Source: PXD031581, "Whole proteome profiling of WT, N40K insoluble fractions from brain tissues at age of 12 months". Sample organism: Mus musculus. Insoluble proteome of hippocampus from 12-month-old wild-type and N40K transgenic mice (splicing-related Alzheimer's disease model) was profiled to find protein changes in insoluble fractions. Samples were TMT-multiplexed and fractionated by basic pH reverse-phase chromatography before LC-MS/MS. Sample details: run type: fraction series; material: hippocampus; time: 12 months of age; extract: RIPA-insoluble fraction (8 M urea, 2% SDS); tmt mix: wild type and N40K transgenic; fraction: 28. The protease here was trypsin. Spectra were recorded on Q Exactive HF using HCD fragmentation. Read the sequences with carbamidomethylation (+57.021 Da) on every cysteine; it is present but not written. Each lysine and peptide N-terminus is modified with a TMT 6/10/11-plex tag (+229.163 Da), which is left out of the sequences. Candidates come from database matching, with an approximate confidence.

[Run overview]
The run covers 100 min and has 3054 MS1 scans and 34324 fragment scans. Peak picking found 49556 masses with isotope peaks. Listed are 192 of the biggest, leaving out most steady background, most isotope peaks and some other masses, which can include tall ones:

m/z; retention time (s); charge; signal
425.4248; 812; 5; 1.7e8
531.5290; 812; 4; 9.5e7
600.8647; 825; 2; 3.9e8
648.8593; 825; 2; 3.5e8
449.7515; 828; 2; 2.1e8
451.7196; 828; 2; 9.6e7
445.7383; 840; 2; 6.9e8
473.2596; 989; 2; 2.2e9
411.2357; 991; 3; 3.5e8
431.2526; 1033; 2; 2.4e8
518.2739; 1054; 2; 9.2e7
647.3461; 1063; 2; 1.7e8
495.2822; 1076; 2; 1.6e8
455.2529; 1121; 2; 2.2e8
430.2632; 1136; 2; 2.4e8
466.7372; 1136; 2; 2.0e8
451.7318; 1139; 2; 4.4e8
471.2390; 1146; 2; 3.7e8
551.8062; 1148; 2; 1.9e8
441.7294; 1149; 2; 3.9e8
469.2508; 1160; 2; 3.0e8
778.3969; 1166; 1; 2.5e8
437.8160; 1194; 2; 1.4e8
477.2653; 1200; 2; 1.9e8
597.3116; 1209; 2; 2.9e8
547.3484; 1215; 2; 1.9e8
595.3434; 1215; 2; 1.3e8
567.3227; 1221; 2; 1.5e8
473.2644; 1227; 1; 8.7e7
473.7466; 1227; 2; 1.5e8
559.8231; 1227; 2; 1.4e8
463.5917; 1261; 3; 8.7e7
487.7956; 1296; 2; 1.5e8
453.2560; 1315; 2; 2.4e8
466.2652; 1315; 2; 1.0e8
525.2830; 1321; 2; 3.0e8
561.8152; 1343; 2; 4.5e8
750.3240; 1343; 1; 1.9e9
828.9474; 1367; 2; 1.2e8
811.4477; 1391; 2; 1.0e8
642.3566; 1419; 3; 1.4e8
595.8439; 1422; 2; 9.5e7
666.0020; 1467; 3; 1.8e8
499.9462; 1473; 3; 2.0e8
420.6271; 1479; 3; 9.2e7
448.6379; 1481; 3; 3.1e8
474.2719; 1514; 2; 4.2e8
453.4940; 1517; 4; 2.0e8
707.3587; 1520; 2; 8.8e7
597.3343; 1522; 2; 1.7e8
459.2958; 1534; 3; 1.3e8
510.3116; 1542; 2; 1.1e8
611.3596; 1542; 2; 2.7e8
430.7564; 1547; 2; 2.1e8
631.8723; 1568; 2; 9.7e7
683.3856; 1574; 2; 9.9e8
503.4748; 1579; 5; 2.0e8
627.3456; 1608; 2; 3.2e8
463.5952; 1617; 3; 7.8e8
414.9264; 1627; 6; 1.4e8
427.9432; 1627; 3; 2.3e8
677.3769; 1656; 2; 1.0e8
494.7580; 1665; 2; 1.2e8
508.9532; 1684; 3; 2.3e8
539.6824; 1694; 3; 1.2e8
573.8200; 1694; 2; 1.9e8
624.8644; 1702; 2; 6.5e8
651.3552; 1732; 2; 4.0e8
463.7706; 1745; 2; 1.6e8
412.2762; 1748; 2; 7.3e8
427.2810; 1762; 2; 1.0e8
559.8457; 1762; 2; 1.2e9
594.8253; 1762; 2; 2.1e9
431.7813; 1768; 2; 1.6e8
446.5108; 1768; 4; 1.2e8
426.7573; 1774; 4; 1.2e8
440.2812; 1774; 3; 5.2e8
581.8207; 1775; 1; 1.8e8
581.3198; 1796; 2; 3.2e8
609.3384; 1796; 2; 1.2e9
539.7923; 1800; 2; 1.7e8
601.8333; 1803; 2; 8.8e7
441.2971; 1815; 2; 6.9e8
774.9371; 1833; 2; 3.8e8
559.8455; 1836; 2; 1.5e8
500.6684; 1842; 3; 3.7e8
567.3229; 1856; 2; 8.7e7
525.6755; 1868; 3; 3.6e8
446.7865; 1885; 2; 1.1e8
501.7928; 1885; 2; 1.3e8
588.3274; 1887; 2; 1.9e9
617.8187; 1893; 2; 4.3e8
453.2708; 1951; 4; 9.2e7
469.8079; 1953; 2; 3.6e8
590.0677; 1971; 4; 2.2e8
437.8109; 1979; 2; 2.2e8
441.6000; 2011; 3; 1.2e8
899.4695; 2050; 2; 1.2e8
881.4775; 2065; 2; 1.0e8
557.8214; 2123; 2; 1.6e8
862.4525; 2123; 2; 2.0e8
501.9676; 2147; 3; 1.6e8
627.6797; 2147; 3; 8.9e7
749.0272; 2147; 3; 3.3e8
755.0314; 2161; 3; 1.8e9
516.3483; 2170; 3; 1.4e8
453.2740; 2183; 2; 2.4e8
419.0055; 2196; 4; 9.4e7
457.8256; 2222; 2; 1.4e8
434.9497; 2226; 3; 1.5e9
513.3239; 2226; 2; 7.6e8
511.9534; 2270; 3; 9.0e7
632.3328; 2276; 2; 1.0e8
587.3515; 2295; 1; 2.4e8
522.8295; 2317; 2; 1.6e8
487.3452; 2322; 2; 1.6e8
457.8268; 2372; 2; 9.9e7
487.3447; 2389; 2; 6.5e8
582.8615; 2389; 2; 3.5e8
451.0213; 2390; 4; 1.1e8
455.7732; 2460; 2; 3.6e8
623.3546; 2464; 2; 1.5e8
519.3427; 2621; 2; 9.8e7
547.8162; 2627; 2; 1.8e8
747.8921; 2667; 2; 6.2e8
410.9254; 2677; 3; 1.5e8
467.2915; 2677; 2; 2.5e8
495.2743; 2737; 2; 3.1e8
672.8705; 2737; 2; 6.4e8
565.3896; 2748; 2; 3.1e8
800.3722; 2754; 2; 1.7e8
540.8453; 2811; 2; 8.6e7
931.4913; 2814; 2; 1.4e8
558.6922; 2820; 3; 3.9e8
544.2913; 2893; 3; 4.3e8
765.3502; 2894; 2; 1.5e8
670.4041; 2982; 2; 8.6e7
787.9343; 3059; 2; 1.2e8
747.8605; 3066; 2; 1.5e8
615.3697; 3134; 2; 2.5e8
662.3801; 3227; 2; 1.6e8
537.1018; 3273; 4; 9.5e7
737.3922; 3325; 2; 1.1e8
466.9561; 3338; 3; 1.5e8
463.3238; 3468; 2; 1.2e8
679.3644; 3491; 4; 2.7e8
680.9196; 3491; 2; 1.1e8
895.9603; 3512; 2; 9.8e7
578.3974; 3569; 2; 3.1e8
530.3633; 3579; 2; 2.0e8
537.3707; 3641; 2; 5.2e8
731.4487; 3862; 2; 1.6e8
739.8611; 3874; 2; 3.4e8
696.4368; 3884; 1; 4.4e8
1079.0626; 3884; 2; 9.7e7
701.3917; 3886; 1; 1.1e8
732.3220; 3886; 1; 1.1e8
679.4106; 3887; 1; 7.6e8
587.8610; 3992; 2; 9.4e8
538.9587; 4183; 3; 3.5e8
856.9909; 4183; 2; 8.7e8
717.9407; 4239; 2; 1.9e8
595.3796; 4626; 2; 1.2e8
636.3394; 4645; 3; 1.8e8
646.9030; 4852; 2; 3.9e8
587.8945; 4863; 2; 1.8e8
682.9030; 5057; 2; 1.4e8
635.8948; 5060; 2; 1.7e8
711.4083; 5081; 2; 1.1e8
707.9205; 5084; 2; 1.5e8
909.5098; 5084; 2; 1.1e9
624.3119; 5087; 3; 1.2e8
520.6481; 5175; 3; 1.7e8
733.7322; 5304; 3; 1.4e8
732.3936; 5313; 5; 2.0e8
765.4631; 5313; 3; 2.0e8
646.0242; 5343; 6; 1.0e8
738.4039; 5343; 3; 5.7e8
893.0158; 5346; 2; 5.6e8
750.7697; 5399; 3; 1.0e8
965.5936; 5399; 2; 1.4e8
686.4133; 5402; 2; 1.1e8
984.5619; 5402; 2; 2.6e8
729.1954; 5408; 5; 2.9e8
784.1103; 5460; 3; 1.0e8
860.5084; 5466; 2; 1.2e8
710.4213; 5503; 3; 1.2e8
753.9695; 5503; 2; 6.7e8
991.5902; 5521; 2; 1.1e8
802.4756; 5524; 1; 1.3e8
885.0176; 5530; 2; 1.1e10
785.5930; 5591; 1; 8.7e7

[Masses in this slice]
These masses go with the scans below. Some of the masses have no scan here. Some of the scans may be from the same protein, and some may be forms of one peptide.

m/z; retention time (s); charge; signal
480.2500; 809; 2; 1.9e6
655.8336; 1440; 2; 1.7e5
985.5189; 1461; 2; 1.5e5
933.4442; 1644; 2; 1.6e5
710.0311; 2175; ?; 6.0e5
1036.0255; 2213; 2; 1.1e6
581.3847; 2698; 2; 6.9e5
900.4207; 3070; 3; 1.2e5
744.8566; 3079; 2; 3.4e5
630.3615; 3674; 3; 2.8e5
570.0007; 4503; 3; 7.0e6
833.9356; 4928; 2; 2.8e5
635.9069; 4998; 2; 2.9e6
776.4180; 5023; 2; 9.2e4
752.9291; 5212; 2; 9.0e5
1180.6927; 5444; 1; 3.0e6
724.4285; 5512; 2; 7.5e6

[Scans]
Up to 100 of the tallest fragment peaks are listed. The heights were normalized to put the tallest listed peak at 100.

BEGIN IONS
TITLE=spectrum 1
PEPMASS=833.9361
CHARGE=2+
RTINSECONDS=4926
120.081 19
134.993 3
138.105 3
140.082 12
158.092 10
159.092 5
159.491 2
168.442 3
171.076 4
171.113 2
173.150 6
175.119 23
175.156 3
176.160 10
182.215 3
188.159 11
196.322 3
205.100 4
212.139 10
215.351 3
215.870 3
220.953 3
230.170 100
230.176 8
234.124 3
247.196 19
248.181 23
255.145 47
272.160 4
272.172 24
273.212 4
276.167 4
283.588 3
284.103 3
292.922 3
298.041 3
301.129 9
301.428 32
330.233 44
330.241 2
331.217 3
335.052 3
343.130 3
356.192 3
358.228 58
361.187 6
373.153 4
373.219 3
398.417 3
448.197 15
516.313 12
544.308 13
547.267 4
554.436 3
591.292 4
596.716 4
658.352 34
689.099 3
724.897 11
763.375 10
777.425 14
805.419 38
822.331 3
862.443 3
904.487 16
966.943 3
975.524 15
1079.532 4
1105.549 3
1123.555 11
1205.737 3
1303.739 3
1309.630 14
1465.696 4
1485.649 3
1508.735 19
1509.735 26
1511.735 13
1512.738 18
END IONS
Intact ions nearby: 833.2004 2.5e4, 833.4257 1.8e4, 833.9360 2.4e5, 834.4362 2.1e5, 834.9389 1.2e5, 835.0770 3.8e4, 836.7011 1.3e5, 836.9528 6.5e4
Explained peaks:
tag ion: 230.170
b1: 358.228
y2-NH3: 255.145
a1: 330.233
b4: 805.419
b3: 658.352
y2: 272.172
y1: 175.119
immonium F: 120.081
b5: 904.487
b6: 975.524
internal WNF: 448.197
a4: 777.425
y11: 1309.630
b2: 544.308
a2: 516.313
y10: 1123.555
y7: 763.375
y1-NH3: 158.092
internal WN: 301.129
internal NFV: 361.187
immonium W: 159.092
internal WNFV: 547.267
y5: 591.292
internal VAT: 272.160
y3: 373.219
y8: 862.443
y10-H2O: 1105.549
y3-NH3: 356.192
internal VA: 171.113
Best candidate: QWNFVATMSTPR
Confidence: 99%
Could also be: none
Protein: Kelch-like 5 (Klhl5, Q6PFE1)

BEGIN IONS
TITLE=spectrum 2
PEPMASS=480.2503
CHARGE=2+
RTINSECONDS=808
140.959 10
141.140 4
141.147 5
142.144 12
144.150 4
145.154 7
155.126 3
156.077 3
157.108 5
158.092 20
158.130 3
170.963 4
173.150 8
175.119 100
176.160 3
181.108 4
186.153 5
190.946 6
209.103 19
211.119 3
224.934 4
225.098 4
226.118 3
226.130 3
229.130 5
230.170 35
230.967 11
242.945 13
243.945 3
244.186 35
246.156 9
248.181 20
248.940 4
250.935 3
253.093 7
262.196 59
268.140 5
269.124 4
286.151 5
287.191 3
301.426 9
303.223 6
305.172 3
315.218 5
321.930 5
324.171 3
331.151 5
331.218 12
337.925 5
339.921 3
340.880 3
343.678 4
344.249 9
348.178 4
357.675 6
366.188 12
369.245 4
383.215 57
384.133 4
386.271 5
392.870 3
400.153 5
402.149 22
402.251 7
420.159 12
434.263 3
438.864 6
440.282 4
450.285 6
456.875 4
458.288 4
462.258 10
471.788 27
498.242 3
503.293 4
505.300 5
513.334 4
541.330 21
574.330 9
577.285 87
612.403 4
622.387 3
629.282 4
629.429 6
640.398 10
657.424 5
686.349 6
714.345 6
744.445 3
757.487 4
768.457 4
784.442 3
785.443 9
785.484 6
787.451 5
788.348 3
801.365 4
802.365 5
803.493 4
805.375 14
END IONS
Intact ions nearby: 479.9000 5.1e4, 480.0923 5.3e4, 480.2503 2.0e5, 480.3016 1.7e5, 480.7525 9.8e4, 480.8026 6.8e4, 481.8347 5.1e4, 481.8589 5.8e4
Explained peaks: no assignments
Best candidate: unknown

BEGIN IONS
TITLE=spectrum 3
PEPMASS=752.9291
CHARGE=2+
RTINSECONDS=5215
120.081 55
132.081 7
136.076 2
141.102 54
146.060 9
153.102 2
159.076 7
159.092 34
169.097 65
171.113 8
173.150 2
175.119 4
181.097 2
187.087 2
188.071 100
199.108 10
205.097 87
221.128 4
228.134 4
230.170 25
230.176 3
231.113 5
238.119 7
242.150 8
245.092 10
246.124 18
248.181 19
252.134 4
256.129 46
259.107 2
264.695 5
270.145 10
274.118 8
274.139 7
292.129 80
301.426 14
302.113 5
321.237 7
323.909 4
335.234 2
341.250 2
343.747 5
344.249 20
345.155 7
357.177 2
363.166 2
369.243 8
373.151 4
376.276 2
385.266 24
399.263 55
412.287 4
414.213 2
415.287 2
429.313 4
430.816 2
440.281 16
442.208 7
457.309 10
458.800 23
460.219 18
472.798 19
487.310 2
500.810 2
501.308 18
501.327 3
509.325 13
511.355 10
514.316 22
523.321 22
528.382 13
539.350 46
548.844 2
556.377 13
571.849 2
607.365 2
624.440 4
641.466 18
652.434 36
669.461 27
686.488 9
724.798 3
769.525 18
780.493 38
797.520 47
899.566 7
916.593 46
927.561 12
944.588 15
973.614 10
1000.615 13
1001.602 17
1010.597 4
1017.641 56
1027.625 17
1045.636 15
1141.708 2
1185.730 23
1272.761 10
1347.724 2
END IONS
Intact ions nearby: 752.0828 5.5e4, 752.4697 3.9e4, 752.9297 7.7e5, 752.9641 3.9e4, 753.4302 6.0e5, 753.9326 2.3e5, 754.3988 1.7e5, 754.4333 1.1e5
Explained peaks:
y1: 205.097
y2: 292.129
internal PA: 169.097
a7: 1017.641
immonium F: 120.081
b5++: 399.263
internal PA-CO: 141.102
b5: 797.520
internal PAS: 256.129
a6: 916.593
b3-NH3: 539.350
b5-NH3: 780.493
b4-NH3: 652.434
immonium W: 159.092
b4: 669.461
tag ion: 230.170
b7-H2O++: 514.316
b7++: 523.321
b6++: 472.798
a5: 769.525
y4: 460.219
a4: 641.466
b7-H2O: 1027.625
b2-NH3: 440.281
b6: 944.588
b7: 1045.636
b3: 556.377
a3: 528.382
b6-NH3: 927.561
internal TP: 199.108
b2: 457.309
internal TPA: 270.145
y2-H2O: 274.118
internal AV: 171.113
internal LQ: 242.150
y3-H2O: 345.155
internal PAS-H2O: 238.119
y4-H2O: 442.208
internal AS: 159.076
a2: 429.313
internal TPA-H2O: 252.134
y3: 363.166
b8++: 571.849
internal TPAS: 357.177
y1-H2O: 187.087
b9++: 607.365
internal TP-H2O: 181.097
Best candidate: RAVLQFTPASW
Confidence: 99%
Could also be: none
Protein: Phosphatidylserine synthase 1 (Ptdss1, Q99LH2)

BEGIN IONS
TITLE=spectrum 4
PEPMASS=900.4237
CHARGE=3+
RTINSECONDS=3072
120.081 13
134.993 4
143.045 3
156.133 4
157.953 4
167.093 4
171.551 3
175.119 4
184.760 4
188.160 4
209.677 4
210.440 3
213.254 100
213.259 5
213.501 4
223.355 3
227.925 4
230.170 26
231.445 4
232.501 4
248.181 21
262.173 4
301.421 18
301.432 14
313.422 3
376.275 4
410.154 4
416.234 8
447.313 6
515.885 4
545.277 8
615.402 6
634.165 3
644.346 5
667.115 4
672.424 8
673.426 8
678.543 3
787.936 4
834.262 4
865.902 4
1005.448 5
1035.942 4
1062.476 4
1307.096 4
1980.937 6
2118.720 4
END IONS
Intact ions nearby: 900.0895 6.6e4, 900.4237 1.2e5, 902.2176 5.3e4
Explained peaks:
tag ion: 230.170
immonium F: 120.081
b3: 545.277
y5 iso1: 673.426
y5: 672.424
b2: 416.234
y4: 615.402
y2: 447.313
b4: 644.346
b8: 1005.448
b9: 1062.476
y1: 376.275
Best candidate: ADEVCSGGGFCEDGFAHGPAAK with an M+2 precursor
Confidence: 90%
Could also be: none
Protein: 1-phosphatidylinositol 4,5-bisphosphate phosphodiesterase epsilon-1 (Plce1, Q8K4S1)

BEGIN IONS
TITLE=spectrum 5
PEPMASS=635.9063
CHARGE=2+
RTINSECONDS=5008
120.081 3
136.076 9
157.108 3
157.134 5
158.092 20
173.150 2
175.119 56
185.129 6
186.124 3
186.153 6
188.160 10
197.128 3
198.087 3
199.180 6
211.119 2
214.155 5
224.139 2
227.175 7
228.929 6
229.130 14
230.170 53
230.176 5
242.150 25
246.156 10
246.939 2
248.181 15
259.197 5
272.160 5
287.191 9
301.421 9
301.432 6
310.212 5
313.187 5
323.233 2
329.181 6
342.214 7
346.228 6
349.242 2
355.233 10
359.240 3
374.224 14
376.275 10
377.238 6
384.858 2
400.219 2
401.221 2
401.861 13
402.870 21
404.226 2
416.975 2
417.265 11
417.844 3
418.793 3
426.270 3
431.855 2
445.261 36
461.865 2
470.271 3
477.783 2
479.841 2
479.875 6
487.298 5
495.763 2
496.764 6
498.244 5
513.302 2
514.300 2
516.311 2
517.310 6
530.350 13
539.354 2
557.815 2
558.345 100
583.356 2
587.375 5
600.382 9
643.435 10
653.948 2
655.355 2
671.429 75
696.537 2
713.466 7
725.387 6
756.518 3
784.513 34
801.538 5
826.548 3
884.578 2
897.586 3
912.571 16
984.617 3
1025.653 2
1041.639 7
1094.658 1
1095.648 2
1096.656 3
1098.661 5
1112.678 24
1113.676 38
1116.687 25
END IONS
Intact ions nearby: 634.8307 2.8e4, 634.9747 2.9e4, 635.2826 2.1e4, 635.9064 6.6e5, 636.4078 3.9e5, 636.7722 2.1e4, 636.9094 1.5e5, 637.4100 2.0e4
Explained peaks:
b4: 558.345
b5: 671.429
y1: 175.119
tag ion: 230.170
b3: 445.261
b6: 784.513
internal LQ: 242.150
y1-NH3: 158.092
b7: 912.571
y2-NH3: 229.130
b2: 374.224
a4: 530.350
a3: 417.265
a5: 643.435
y2: 246.156
internal ILQ: 355.233
y5: 600.382
b1: 287.191
y6: 713.466
internal LI: 227.175
y3-NH3: 342.214
a2: 346.228
internal AL: 185.129
internal LI-CO: 199.180
internal LQ-CO: 214.155
a1: 259.197
internal SAL: 272.160
internal QLA: 313.187
y4: 487.298
internal AL-CO: 157.134
y3: 359.240
y9: 984.617
y7: 826.548
y4-NH3: 470.271
y8: 897.586
y1-H2O: 157.108
a6: 756.518
internal LQLA: 426.270
y5-NH3: 583.356
a7: 884.578
b8: 1025.653
Best candidate: GSALILQLAR
Confidence: 99%
Could also be: none
Protein: Kinesin-associated protein 3 (Kifap3, P70188)

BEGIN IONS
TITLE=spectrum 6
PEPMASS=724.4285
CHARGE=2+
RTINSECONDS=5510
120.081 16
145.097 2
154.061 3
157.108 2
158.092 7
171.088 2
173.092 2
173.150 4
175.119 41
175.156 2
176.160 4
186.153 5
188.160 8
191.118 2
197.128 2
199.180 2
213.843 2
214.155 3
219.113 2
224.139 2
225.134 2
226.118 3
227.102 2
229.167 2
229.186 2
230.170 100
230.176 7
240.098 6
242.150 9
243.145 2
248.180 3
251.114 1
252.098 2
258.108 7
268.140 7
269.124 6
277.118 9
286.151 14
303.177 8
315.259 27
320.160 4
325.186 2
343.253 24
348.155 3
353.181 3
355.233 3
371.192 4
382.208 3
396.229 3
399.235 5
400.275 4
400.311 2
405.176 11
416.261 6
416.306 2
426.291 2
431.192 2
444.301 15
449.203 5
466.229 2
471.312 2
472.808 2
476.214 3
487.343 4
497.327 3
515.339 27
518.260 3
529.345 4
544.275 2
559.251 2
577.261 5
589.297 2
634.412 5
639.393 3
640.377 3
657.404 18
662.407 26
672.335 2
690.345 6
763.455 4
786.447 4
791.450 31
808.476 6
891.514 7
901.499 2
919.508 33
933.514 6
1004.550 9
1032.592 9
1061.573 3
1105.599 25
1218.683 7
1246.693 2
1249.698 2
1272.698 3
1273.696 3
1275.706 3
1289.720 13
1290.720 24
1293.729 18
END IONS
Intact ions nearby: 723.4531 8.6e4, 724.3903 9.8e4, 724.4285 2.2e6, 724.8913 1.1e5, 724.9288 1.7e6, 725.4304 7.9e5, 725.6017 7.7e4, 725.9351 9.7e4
Explained peaks:
tag ion: 230.170
y1: 175.119
b6: 919.508
b5: 791.450
a1: 315.259
b3: 515.339
b4: 662.407
y9: 1105.599
b1: 343.253
y5: 657.404
immonium F: 120.081
b2: 444.301
y2-NH3: 286.151
internal FEQ: 405.176
b7: 1032.592
internal FE: 277.118
internal QL: 242.150
y8: 1004.550
y2: 303.177
internal EQ: 258.108
y1-NH3: 158.092
a6: 891.514
y3: 416.261
y7: 933.514
internal EQ-H2O: 240.098
internal TAFE: 449.203
a4: 634.412
y3-NH3: 399.235
a5: 763.455
y4: 529.345
internal TAF: 320.160
internal EQL: 371.192
y6: 786.447
a3: 487.343
internal FEQL: 518.260
internal AFE: 348.155
b3-H2O: 497.327
y5-NH3: 640.377
internal EQL-H2O: 353.181
internal AFEQ: 476.214
internal QL-CO: 214.155
internal QLI: 355.233
internal TA: 173.092
a2: 416.306
internal AF: 219.113
y1-H2O: 157.108
b2-H2O: 426.291
internal AF-CO: 191.118
b6-H2O: 901.499
internal TA-CO: 145.097
Best candidate: ITAFEQLIQR
Confidence: 99%
Could also be: none
Protein: Sorbin and SH3 domain-containing protein 1 (Sorbs1, Q62417)

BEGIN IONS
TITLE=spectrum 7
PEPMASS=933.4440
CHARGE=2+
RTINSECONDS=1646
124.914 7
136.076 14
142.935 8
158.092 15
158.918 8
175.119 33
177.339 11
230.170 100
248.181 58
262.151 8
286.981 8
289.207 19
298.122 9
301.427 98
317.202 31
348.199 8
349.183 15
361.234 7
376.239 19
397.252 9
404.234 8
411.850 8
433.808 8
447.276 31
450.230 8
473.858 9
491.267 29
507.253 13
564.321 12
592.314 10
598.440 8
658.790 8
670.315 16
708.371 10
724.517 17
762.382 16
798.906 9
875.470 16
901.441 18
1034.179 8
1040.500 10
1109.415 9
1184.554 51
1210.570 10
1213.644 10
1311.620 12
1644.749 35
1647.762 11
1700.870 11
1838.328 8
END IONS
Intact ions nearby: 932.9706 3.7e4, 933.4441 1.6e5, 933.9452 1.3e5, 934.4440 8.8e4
Explained peaks:
tag ion: 230.170
y1: 175.119
b1: 317.202
b3: 491.267
a1: 289.207
a2: 376.239
precursor-CH4SO++: 901.441
b6-CH4SO: 762.382
y6: 670.315
b7-CH4SO: 875.470
y1-NH3: 158.092
y3: 349.183
immonium Y: 136.076
y5: 507.253
a4: 564.321
y12-CH4SO: 1311.620
b4: 592.314
y9: 1040.500
y11-CH4SO: 1210.570
y2: 262.151
y4: 450.230
b2: 404.234
Best candidate: SSSTM[+15.9949]SLQEYGTSSR
Confidence: 99%
Could also be: none
Protein: Sorbin and SH3 domain-containing protein 1 (Sorbs1, Q62417)

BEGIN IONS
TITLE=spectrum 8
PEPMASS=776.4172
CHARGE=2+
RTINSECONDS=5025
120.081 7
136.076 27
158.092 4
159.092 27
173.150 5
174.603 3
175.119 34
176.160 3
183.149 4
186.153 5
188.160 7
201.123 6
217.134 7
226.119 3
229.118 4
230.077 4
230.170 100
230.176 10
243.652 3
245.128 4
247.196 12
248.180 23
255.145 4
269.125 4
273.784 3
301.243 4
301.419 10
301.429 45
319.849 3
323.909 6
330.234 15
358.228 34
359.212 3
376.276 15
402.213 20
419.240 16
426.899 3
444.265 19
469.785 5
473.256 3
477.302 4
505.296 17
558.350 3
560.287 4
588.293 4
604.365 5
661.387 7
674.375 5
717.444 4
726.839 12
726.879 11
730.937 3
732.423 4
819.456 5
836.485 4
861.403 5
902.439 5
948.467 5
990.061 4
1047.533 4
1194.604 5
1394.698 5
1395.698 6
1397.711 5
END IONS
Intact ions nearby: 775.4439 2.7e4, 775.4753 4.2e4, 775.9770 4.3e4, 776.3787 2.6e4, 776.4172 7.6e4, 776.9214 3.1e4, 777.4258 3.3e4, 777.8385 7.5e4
Explained peaks:
tag ion: 230.170
y1: 175.119
b1: 358.228
immonium W: 159.092
y3-NH3: 402.213
b2: 505.296
y3: 419.240
a1: 330.234
immonium F: 120.081
b4: 661.387
y8: 948.467
y10: 1194.604
b6: 819.456
b3: 604.365
y1-NH3: 158.092
y9: 1047.533
a2: 477.302
b5: 732.423
y4-NH3: 588.293
Best candidate: QFVGASQWPFR
Confidence: 99%
Could also be: none
Protein: Transcription factor Gibbin (Ahdc1, Q6PAL7)

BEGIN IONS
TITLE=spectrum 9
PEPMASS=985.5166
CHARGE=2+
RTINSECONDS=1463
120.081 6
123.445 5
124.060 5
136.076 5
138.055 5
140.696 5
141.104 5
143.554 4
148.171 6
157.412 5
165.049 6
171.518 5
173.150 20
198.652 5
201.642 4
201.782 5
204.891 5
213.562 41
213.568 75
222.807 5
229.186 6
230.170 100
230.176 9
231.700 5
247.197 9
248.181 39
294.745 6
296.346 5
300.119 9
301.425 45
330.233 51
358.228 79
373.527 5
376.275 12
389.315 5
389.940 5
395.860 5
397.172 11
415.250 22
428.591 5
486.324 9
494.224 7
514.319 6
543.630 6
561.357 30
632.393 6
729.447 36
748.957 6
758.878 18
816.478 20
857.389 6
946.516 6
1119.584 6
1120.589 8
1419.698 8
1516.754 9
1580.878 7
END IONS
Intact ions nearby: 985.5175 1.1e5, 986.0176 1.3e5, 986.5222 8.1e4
Explained peaks:
tag ion: 230.170
b1: 358.228
a1: 330.233
y5: 729.447
y3: 561.357
y6: 816.478
y1: 376.275
internal PPSD: 397.172
y2-H2O: 486.324
internal PSD: 300.119
y9 iso1: 1120.589
internal PPPSD: 494.224
y4: 632.393
y9: 1119.584
Best candidate: QPPPSDSSESPAGQK
Confidence: 99%
Could also be: none
Protein: Sorbin and SH3 domain-containing protein 1 (Sorbs1, Q62417)

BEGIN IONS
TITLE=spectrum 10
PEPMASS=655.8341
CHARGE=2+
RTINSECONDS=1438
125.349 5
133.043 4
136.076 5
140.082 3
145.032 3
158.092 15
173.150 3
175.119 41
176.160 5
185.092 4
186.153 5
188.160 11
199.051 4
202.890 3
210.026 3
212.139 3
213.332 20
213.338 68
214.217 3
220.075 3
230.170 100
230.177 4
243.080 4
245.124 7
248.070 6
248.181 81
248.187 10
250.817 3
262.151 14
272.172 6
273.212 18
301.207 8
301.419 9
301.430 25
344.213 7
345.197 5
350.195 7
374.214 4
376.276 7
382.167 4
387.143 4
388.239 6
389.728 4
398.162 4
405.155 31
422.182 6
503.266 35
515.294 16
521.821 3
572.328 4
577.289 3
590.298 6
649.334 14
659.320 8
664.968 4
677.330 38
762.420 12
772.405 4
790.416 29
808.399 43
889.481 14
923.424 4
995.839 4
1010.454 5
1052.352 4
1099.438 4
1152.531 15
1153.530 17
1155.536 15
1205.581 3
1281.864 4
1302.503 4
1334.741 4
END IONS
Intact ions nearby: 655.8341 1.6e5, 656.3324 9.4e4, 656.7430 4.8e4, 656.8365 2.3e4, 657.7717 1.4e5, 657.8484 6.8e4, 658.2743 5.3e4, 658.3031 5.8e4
Explained peaks:
tag ion: 230.170
y7: 808.399
y1: 175.119
b5: 677.330
b3: 503.266
y3-NH3: 405.155
b6: 790.416
a1: 273.212
y1-NH3: 158.092
b7: 889.481
y2: 262.151
a5: 649.334
a6: 762.420
b1: 301.207
b5-H2O: 659.320
y2-NH3: 245.124
b2: 388.239
b4: 590.298
y3: 422.182
y9: 1010.454
y8: 923.424
b6-H2O: 772.405
immonium C(cam): 133.043
Best candidate: ASDSSLVCSR
Confidence: 99%
Could also be: none
Protein: EGF domain-specific O-linked N-acetylglucosamine transferase (Eogt, Q8BYW9)

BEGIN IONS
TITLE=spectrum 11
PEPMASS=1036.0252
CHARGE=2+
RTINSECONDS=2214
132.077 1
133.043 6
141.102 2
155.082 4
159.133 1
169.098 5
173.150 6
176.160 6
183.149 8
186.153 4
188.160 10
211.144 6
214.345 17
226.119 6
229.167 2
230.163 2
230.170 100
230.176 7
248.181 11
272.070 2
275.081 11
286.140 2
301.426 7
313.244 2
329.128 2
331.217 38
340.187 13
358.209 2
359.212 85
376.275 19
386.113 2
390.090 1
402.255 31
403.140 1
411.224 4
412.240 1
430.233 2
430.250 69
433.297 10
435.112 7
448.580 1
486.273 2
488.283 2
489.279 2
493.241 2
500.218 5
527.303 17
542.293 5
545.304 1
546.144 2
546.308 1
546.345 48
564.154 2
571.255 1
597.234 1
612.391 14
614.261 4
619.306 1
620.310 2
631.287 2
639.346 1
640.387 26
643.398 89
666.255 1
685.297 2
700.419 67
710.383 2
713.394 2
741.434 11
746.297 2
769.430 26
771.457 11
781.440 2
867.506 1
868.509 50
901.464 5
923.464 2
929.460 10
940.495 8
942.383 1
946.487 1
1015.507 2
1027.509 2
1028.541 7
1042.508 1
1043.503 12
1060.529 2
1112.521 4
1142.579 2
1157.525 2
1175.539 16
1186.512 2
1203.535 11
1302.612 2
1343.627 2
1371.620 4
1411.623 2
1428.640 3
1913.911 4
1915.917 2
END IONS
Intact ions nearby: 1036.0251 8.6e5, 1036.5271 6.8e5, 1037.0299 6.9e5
Explained peaks:
tag ion: 230.170
y4: 643.398
b1: 359.212
b2: 430.250
y5: 700.419
y7: 868.509
y3: 546.345
a1: 331.217
a2: 402.255
b5: 769.430
b4: 640.387
y1: 376.275
b3: 527.303
a8: 1175.539
a4: 612.391
internal PLE: 340.187
b7: 1043.503
b8: 1203.535
y6: 771.457
a5: 741.434
internal CN: 275.081
b6: 929.460
y2: 433.297
internal PL-CO: 183.149
internal CNC: 435.112
y8: 1028.541
internal PL: 211.144
internal PAG: 226.119
immonium C(cam): 133.043
a6: 901.464
internal AP: 169.098
internal PLEC: 500.218
b10: 1371.620
internal PLECN: 614.261
internal APLE: 411.224
internal GP: 155.082
b11: 1428.640
a7: 1015.507
a10: 1343.627
y9: 1142.579
y10: 1302.612
internal PAGPP[+15.9949]G: 493.241
internal CPA: 329.128
b11-NH3: 1411.623
internal AP-CO: 141.102
internal ECNC: 564.154
precursor-NH3++: 1027.509
b8-NH3: 1186.512
b2-H2O: 412.240
Best candidate: EAPLECNCPAGPP[+15.9949]GK
Confidence: 75%
Could also be: none
Protein: Collagen alpha-1(XXV) chain (Col25a1, Q99MQ5), if the peptide is right

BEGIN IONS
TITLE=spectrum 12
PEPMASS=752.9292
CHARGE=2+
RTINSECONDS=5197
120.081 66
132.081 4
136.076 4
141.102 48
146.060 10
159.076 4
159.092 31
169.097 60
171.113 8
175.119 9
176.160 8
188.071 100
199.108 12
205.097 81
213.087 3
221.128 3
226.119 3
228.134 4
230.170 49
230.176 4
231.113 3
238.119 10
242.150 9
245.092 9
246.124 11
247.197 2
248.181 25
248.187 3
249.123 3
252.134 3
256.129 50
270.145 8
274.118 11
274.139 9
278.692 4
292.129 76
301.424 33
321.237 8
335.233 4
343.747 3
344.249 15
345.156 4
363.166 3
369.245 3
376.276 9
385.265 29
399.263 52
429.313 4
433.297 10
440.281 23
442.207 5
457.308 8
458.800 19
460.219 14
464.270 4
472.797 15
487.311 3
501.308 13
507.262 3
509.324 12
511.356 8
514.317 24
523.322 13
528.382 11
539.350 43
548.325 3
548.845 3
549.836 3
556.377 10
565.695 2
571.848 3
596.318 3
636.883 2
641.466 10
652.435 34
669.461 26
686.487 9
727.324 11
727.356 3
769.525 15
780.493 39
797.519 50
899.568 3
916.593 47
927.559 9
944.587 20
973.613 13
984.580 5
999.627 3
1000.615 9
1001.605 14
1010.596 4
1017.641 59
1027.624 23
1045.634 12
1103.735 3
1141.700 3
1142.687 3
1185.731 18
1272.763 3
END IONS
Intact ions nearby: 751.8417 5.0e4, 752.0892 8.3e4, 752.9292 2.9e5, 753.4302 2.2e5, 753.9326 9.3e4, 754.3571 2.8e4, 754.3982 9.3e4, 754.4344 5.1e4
The same precursor as scan 3 and at about the same time. The peaks in common include that scan's b6++, b7, b7++, b8++, y1, y2, y3 and y4.
Explained peaks:
y1: 205.097
y2: 292.129
immonium F: 120.081
internal PA: 169.097
a7: 1017.641
b5++: 399.263
internal PAS: 256.129
b5: 797.519
tag ion: 230.170
internal PA-CO: 141.102
a6: 916.593
b3-NH3: 539.350
b5-NH3: 780.493
b4-NH3: 652.435
immonium W: 159.092
b4: 669.461
b7-H2O++: 514.317
b2-NH3: 440.281
b7-H2O: 1027.624
b6: 944.587
a5: 769.525
b6++: 472.797
y4: 460.219
b7++: 523.322
b7: 1045.634
internal TP: 199.108
y2-H2O: 274.118
a3: 528.382
b3: 556.377
internal PAS-H2O: 238.119
a4: 641.466
b6-NH3: 927.559
internal LQ: 242.150
internal AV: 171.113
b2: 457.308
internal TPA: 270.145
y4-H2O: 442.207
a2: 429.313
y3-H2O: 345.156
internal AS: 159.076
internal FT-H2O: 231.113
y3: 363.166
internal FT-CO: 221.128
internal TPA-H2O: 252.134
b8: 1142.687
b8++: 571.848
internal FT: 249.123
Best candidate: RAVLQFTPASW
Confidence: 99%
Could also be: none
Protein: Phosphatidylserine synthase 1 (Ptdss1, Q99LH2)

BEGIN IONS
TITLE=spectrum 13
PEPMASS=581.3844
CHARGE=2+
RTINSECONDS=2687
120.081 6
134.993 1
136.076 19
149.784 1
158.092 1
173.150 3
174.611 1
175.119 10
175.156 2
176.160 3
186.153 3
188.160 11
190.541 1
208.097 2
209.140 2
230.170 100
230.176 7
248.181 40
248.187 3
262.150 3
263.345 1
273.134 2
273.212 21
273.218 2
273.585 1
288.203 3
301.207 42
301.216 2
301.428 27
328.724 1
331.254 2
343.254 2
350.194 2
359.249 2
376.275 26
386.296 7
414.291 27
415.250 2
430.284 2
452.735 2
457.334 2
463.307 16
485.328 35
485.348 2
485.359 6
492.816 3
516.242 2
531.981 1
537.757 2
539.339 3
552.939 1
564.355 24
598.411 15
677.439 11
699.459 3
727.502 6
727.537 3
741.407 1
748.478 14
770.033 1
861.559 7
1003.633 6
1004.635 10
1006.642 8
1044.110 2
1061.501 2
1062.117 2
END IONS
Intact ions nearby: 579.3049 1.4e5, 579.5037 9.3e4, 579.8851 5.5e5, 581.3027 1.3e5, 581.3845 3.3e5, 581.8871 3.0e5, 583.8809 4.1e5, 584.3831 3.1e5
Explained peaks:
tag ion: 230.170
b1: 301.207
b3: 485.328
b2: 414.291
y1: 376.275
y3: 564.355
a1: 273.212
y2: 463.307
b4: 598.411
y5: 748.478
y4: 677.439
a2: 386.296
y6: 861.559
b5: 699.459
a3: 457.334
y1-NH3: 359.249
Best candidate: ALAITSK
Confidence: 99%
Could also be: none
Protein: RNA polymerase-associated protein RTF1 homolog (Rtf1, A2AQ19)

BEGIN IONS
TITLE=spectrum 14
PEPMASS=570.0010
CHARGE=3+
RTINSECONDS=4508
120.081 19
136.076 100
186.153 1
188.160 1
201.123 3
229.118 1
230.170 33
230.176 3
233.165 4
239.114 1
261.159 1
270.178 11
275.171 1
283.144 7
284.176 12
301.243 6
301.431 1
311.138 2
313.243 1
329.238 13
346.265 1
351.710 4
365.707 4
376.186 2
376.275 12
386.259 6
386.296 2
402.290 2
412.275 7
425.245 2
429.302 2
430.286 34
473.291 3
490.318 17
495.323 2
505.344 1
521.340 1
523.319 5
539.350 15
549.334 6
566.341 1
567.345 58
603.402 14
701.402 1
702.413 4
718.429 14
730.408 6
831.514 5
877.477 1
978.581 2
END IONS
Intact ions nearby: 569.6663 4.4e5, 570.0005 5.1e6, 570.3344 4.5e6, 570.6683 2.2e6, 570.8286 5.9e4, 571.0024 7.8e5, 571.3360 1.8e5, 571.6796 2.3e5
Explained peaks:
immonium Y: 136.076
b3: 567.345
b2: 430.286
tag ion: 230.170
immonium F: 120.081
y2: 490.318
a3: 539.350
y3: 603.402
y4: 718.429
b1: 329.238
b3++: 284.176
y1: 376.275
b2-H2O: 412.275
internal YF-CO: 283.144
a1: 301.243
b4: 730.408
b3-H2O: 549.334
y5: 831.514
internal FI-CO: 233.165
b4++: 365.707
a4: 702.413
y2-NH3: 473.291
internal ID-CO: 201.123
a2: 402.290
internal YF: 311.138
y6: 978.581
internal FID: 376.186
b5: 877.477
internal TH: 239.114
internal ID: 229.118
b3-H2O++: 275.171
internal FI: 261.159
y4-NH3: 701.402
Best candidate: VTHYFIDLNK
Confidence: 99%
Could also be: none
Protein: Phytanoyl-CoA hydroxylase-interacting protein (Phyhip, Q8K0S0)

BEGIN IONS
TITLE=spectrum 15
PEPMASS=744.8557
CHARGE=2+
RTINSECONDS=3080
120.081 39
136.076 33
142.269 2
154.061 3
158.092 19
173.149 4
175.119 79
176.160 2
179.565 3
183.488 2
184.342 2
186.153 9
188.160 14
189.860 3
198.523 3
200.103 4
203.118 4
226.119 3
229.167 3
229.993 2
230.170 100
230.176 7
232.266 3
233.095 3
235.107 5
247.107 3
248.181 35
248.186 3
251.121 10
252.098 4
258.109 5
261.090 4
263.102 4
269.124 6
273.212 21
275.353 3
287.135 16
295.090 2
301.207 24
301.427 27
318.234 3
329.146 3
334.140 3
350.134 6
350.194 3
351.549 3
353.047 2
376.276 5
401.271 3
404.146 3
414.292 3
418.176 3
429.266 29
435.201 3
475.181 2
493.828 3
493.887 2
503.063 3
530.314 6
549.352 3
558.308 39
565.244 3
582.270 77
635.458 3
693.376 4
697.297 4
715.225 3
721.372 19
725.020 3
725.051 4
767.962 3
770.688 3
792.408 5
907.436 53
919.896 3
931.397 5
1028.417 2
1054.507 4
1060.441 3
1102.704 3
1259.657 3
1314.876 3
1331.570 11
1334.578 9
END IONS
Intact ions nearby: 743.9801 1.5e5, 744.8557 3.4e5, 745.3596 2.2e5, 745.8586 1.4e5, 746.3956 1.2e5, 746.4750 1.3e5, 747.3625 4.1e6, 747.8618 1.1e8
Explained peaks:
tag ion: 230.170
y1: 175.119
y4: 582.270
b6: 907.436
b3: 558.308
immonium F: 120.081
immonium Y: 136.076
b2: 429.266
b1: 301.207
a1: 273.212
b4: 721.372
y1-NH3: 158.092
y2-NH3: 287.135
internal YAD: 350.134
a3: 530.314
b5: 792.408
y7: 931.397
internal YA: 235.107
internal QE: 258.109
internal ME: 261.090
internal DF: 263.102
b7: 1054.507
y5: 697.297
a4: 693.376
y3-NH3: 418.176
a2: 401.271
y8: 1060.441
internal ADF: 334.140
internal ME-CO: 233.095
y3: 435.201
y4-NH3: 565.244
Best candidate: AQEYADFMER
Confidence: 99%
Could also be: none
Protein: BMP/retinoic acid-inducible neural-specific protein 2 (Brinp2, Q6DFY8)

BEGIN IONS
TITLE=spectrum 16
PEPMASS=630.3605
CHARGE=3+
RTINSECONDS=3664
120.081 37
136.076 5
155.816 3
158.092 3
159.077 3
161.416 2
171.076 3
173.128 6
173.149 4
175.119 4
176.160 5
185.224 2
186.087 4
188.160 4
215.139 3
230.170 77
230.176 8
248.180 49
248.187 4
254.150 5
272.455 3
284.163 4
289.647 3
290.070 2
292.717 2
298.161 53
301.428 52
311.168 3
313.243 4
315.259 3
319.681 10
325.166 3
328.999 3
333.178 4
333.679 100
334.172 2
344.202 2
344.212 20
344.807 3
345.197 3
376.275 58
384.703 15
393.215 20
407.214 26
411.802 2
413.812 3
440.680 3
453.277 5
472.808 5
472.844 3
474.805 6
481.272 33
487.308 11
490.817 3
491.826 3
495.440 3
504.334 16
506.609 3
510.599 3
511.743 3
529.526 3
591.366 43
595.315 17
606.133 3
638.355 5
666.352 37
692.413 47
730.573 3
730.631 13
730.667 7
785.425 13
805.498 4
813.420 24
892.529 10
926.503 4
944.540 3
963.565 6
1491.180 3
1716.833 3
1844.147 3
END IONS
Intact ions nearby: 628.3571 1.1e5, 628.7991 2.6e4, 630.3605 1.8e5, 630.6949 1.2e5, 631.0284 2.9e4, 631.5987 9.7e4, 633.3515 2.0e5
Explained peaks:
b4++: 333.679
tag ion: 230.170
y1: 376.275
b3++: 298.161
y4: 692.413
y3: 591.366
b4: 666.352
immonium F: 120.081
b2: 481.272
b5++: 407.214
b5: 813.420
b1: 344.212
b3: 595.315
y2: 504.334
a5: 785.425
y2-NH3: 487.308
y6: 892.529
y7: 963.565
a2: 453.277
a4: 638.355
y5: 805.498
b6: 926.503
internal NA: 186.087
b3-NH3++: 289.647
internal AS: 159.077
internal NA-CO: 158.092
b4-NH3++: 325.166
internal LT: 215.139
Best candidate: NHNAFLASLTSQK
Confidence: 99%
Could also be: none
Protein: Attractin (Atrn, Q9WU60)

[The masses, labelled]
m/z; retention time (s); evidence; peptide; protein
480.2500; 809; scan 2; unknown; -
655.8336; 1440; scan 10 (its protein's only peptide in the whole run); ASDSSLVCSR; Eogt (rests on one peptide)
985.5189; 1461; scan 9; QPPPSDSSESPAGQK; Sorbs1
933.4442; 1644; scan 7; SSSTM[+15.9949]SLQEYGTSSR; Sorbs1
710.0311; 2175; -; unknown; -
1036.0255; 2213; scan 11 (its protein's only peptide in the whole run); EAPLECNCPAGPP[+15.9949]GK (uncertain); Col25a1, if the peptide is right (rests on one peptide)
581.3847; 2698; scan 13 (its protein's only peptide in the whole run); ALAITSK; Rtf1 (rests on one peptide)
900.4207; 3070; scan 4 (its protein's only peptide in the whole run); ADEVCSGGGFCEDGFAHGPAAK with an M+2 precursor; Plce1 (rests on one peptide)
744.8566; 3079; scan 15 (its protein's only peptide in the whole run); AQEYADFMER; Brinp2 (rests on one peptide)
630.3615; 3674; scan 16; NHNAFLASLTSQK; Atrn
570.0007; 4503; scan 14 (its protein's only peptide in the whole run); VTHYFIDLNK; Phyhip (rests on one peptide)
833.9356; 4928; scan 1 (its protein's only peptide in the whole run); QWNFVATMSTPR; Klhl5 (rests on one peptide)
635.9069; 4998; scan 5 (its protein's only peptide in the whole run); GSALILQLAR; Kifap3 (rests on one peptide)
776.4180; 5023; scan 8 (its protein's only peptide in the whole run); QFVGASQWPFR; Ahdc1 (rests on one peptide)
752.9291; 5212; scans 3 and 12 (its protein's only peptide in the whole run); RAVLQFTPASW; Ptdss1 (rests on one peptide)
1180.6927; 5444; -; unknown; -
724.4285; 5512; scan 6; ITAFEQLIQR; Sorbs1

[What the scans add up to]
- Scans 6, 7 and 9: 3 peptides of Sorbin and SH3 domain-containing protein 1 (Sorbs1, Q62417). These scans cover residues 592-606, 682-691 and 869-883 of its 1290 residues.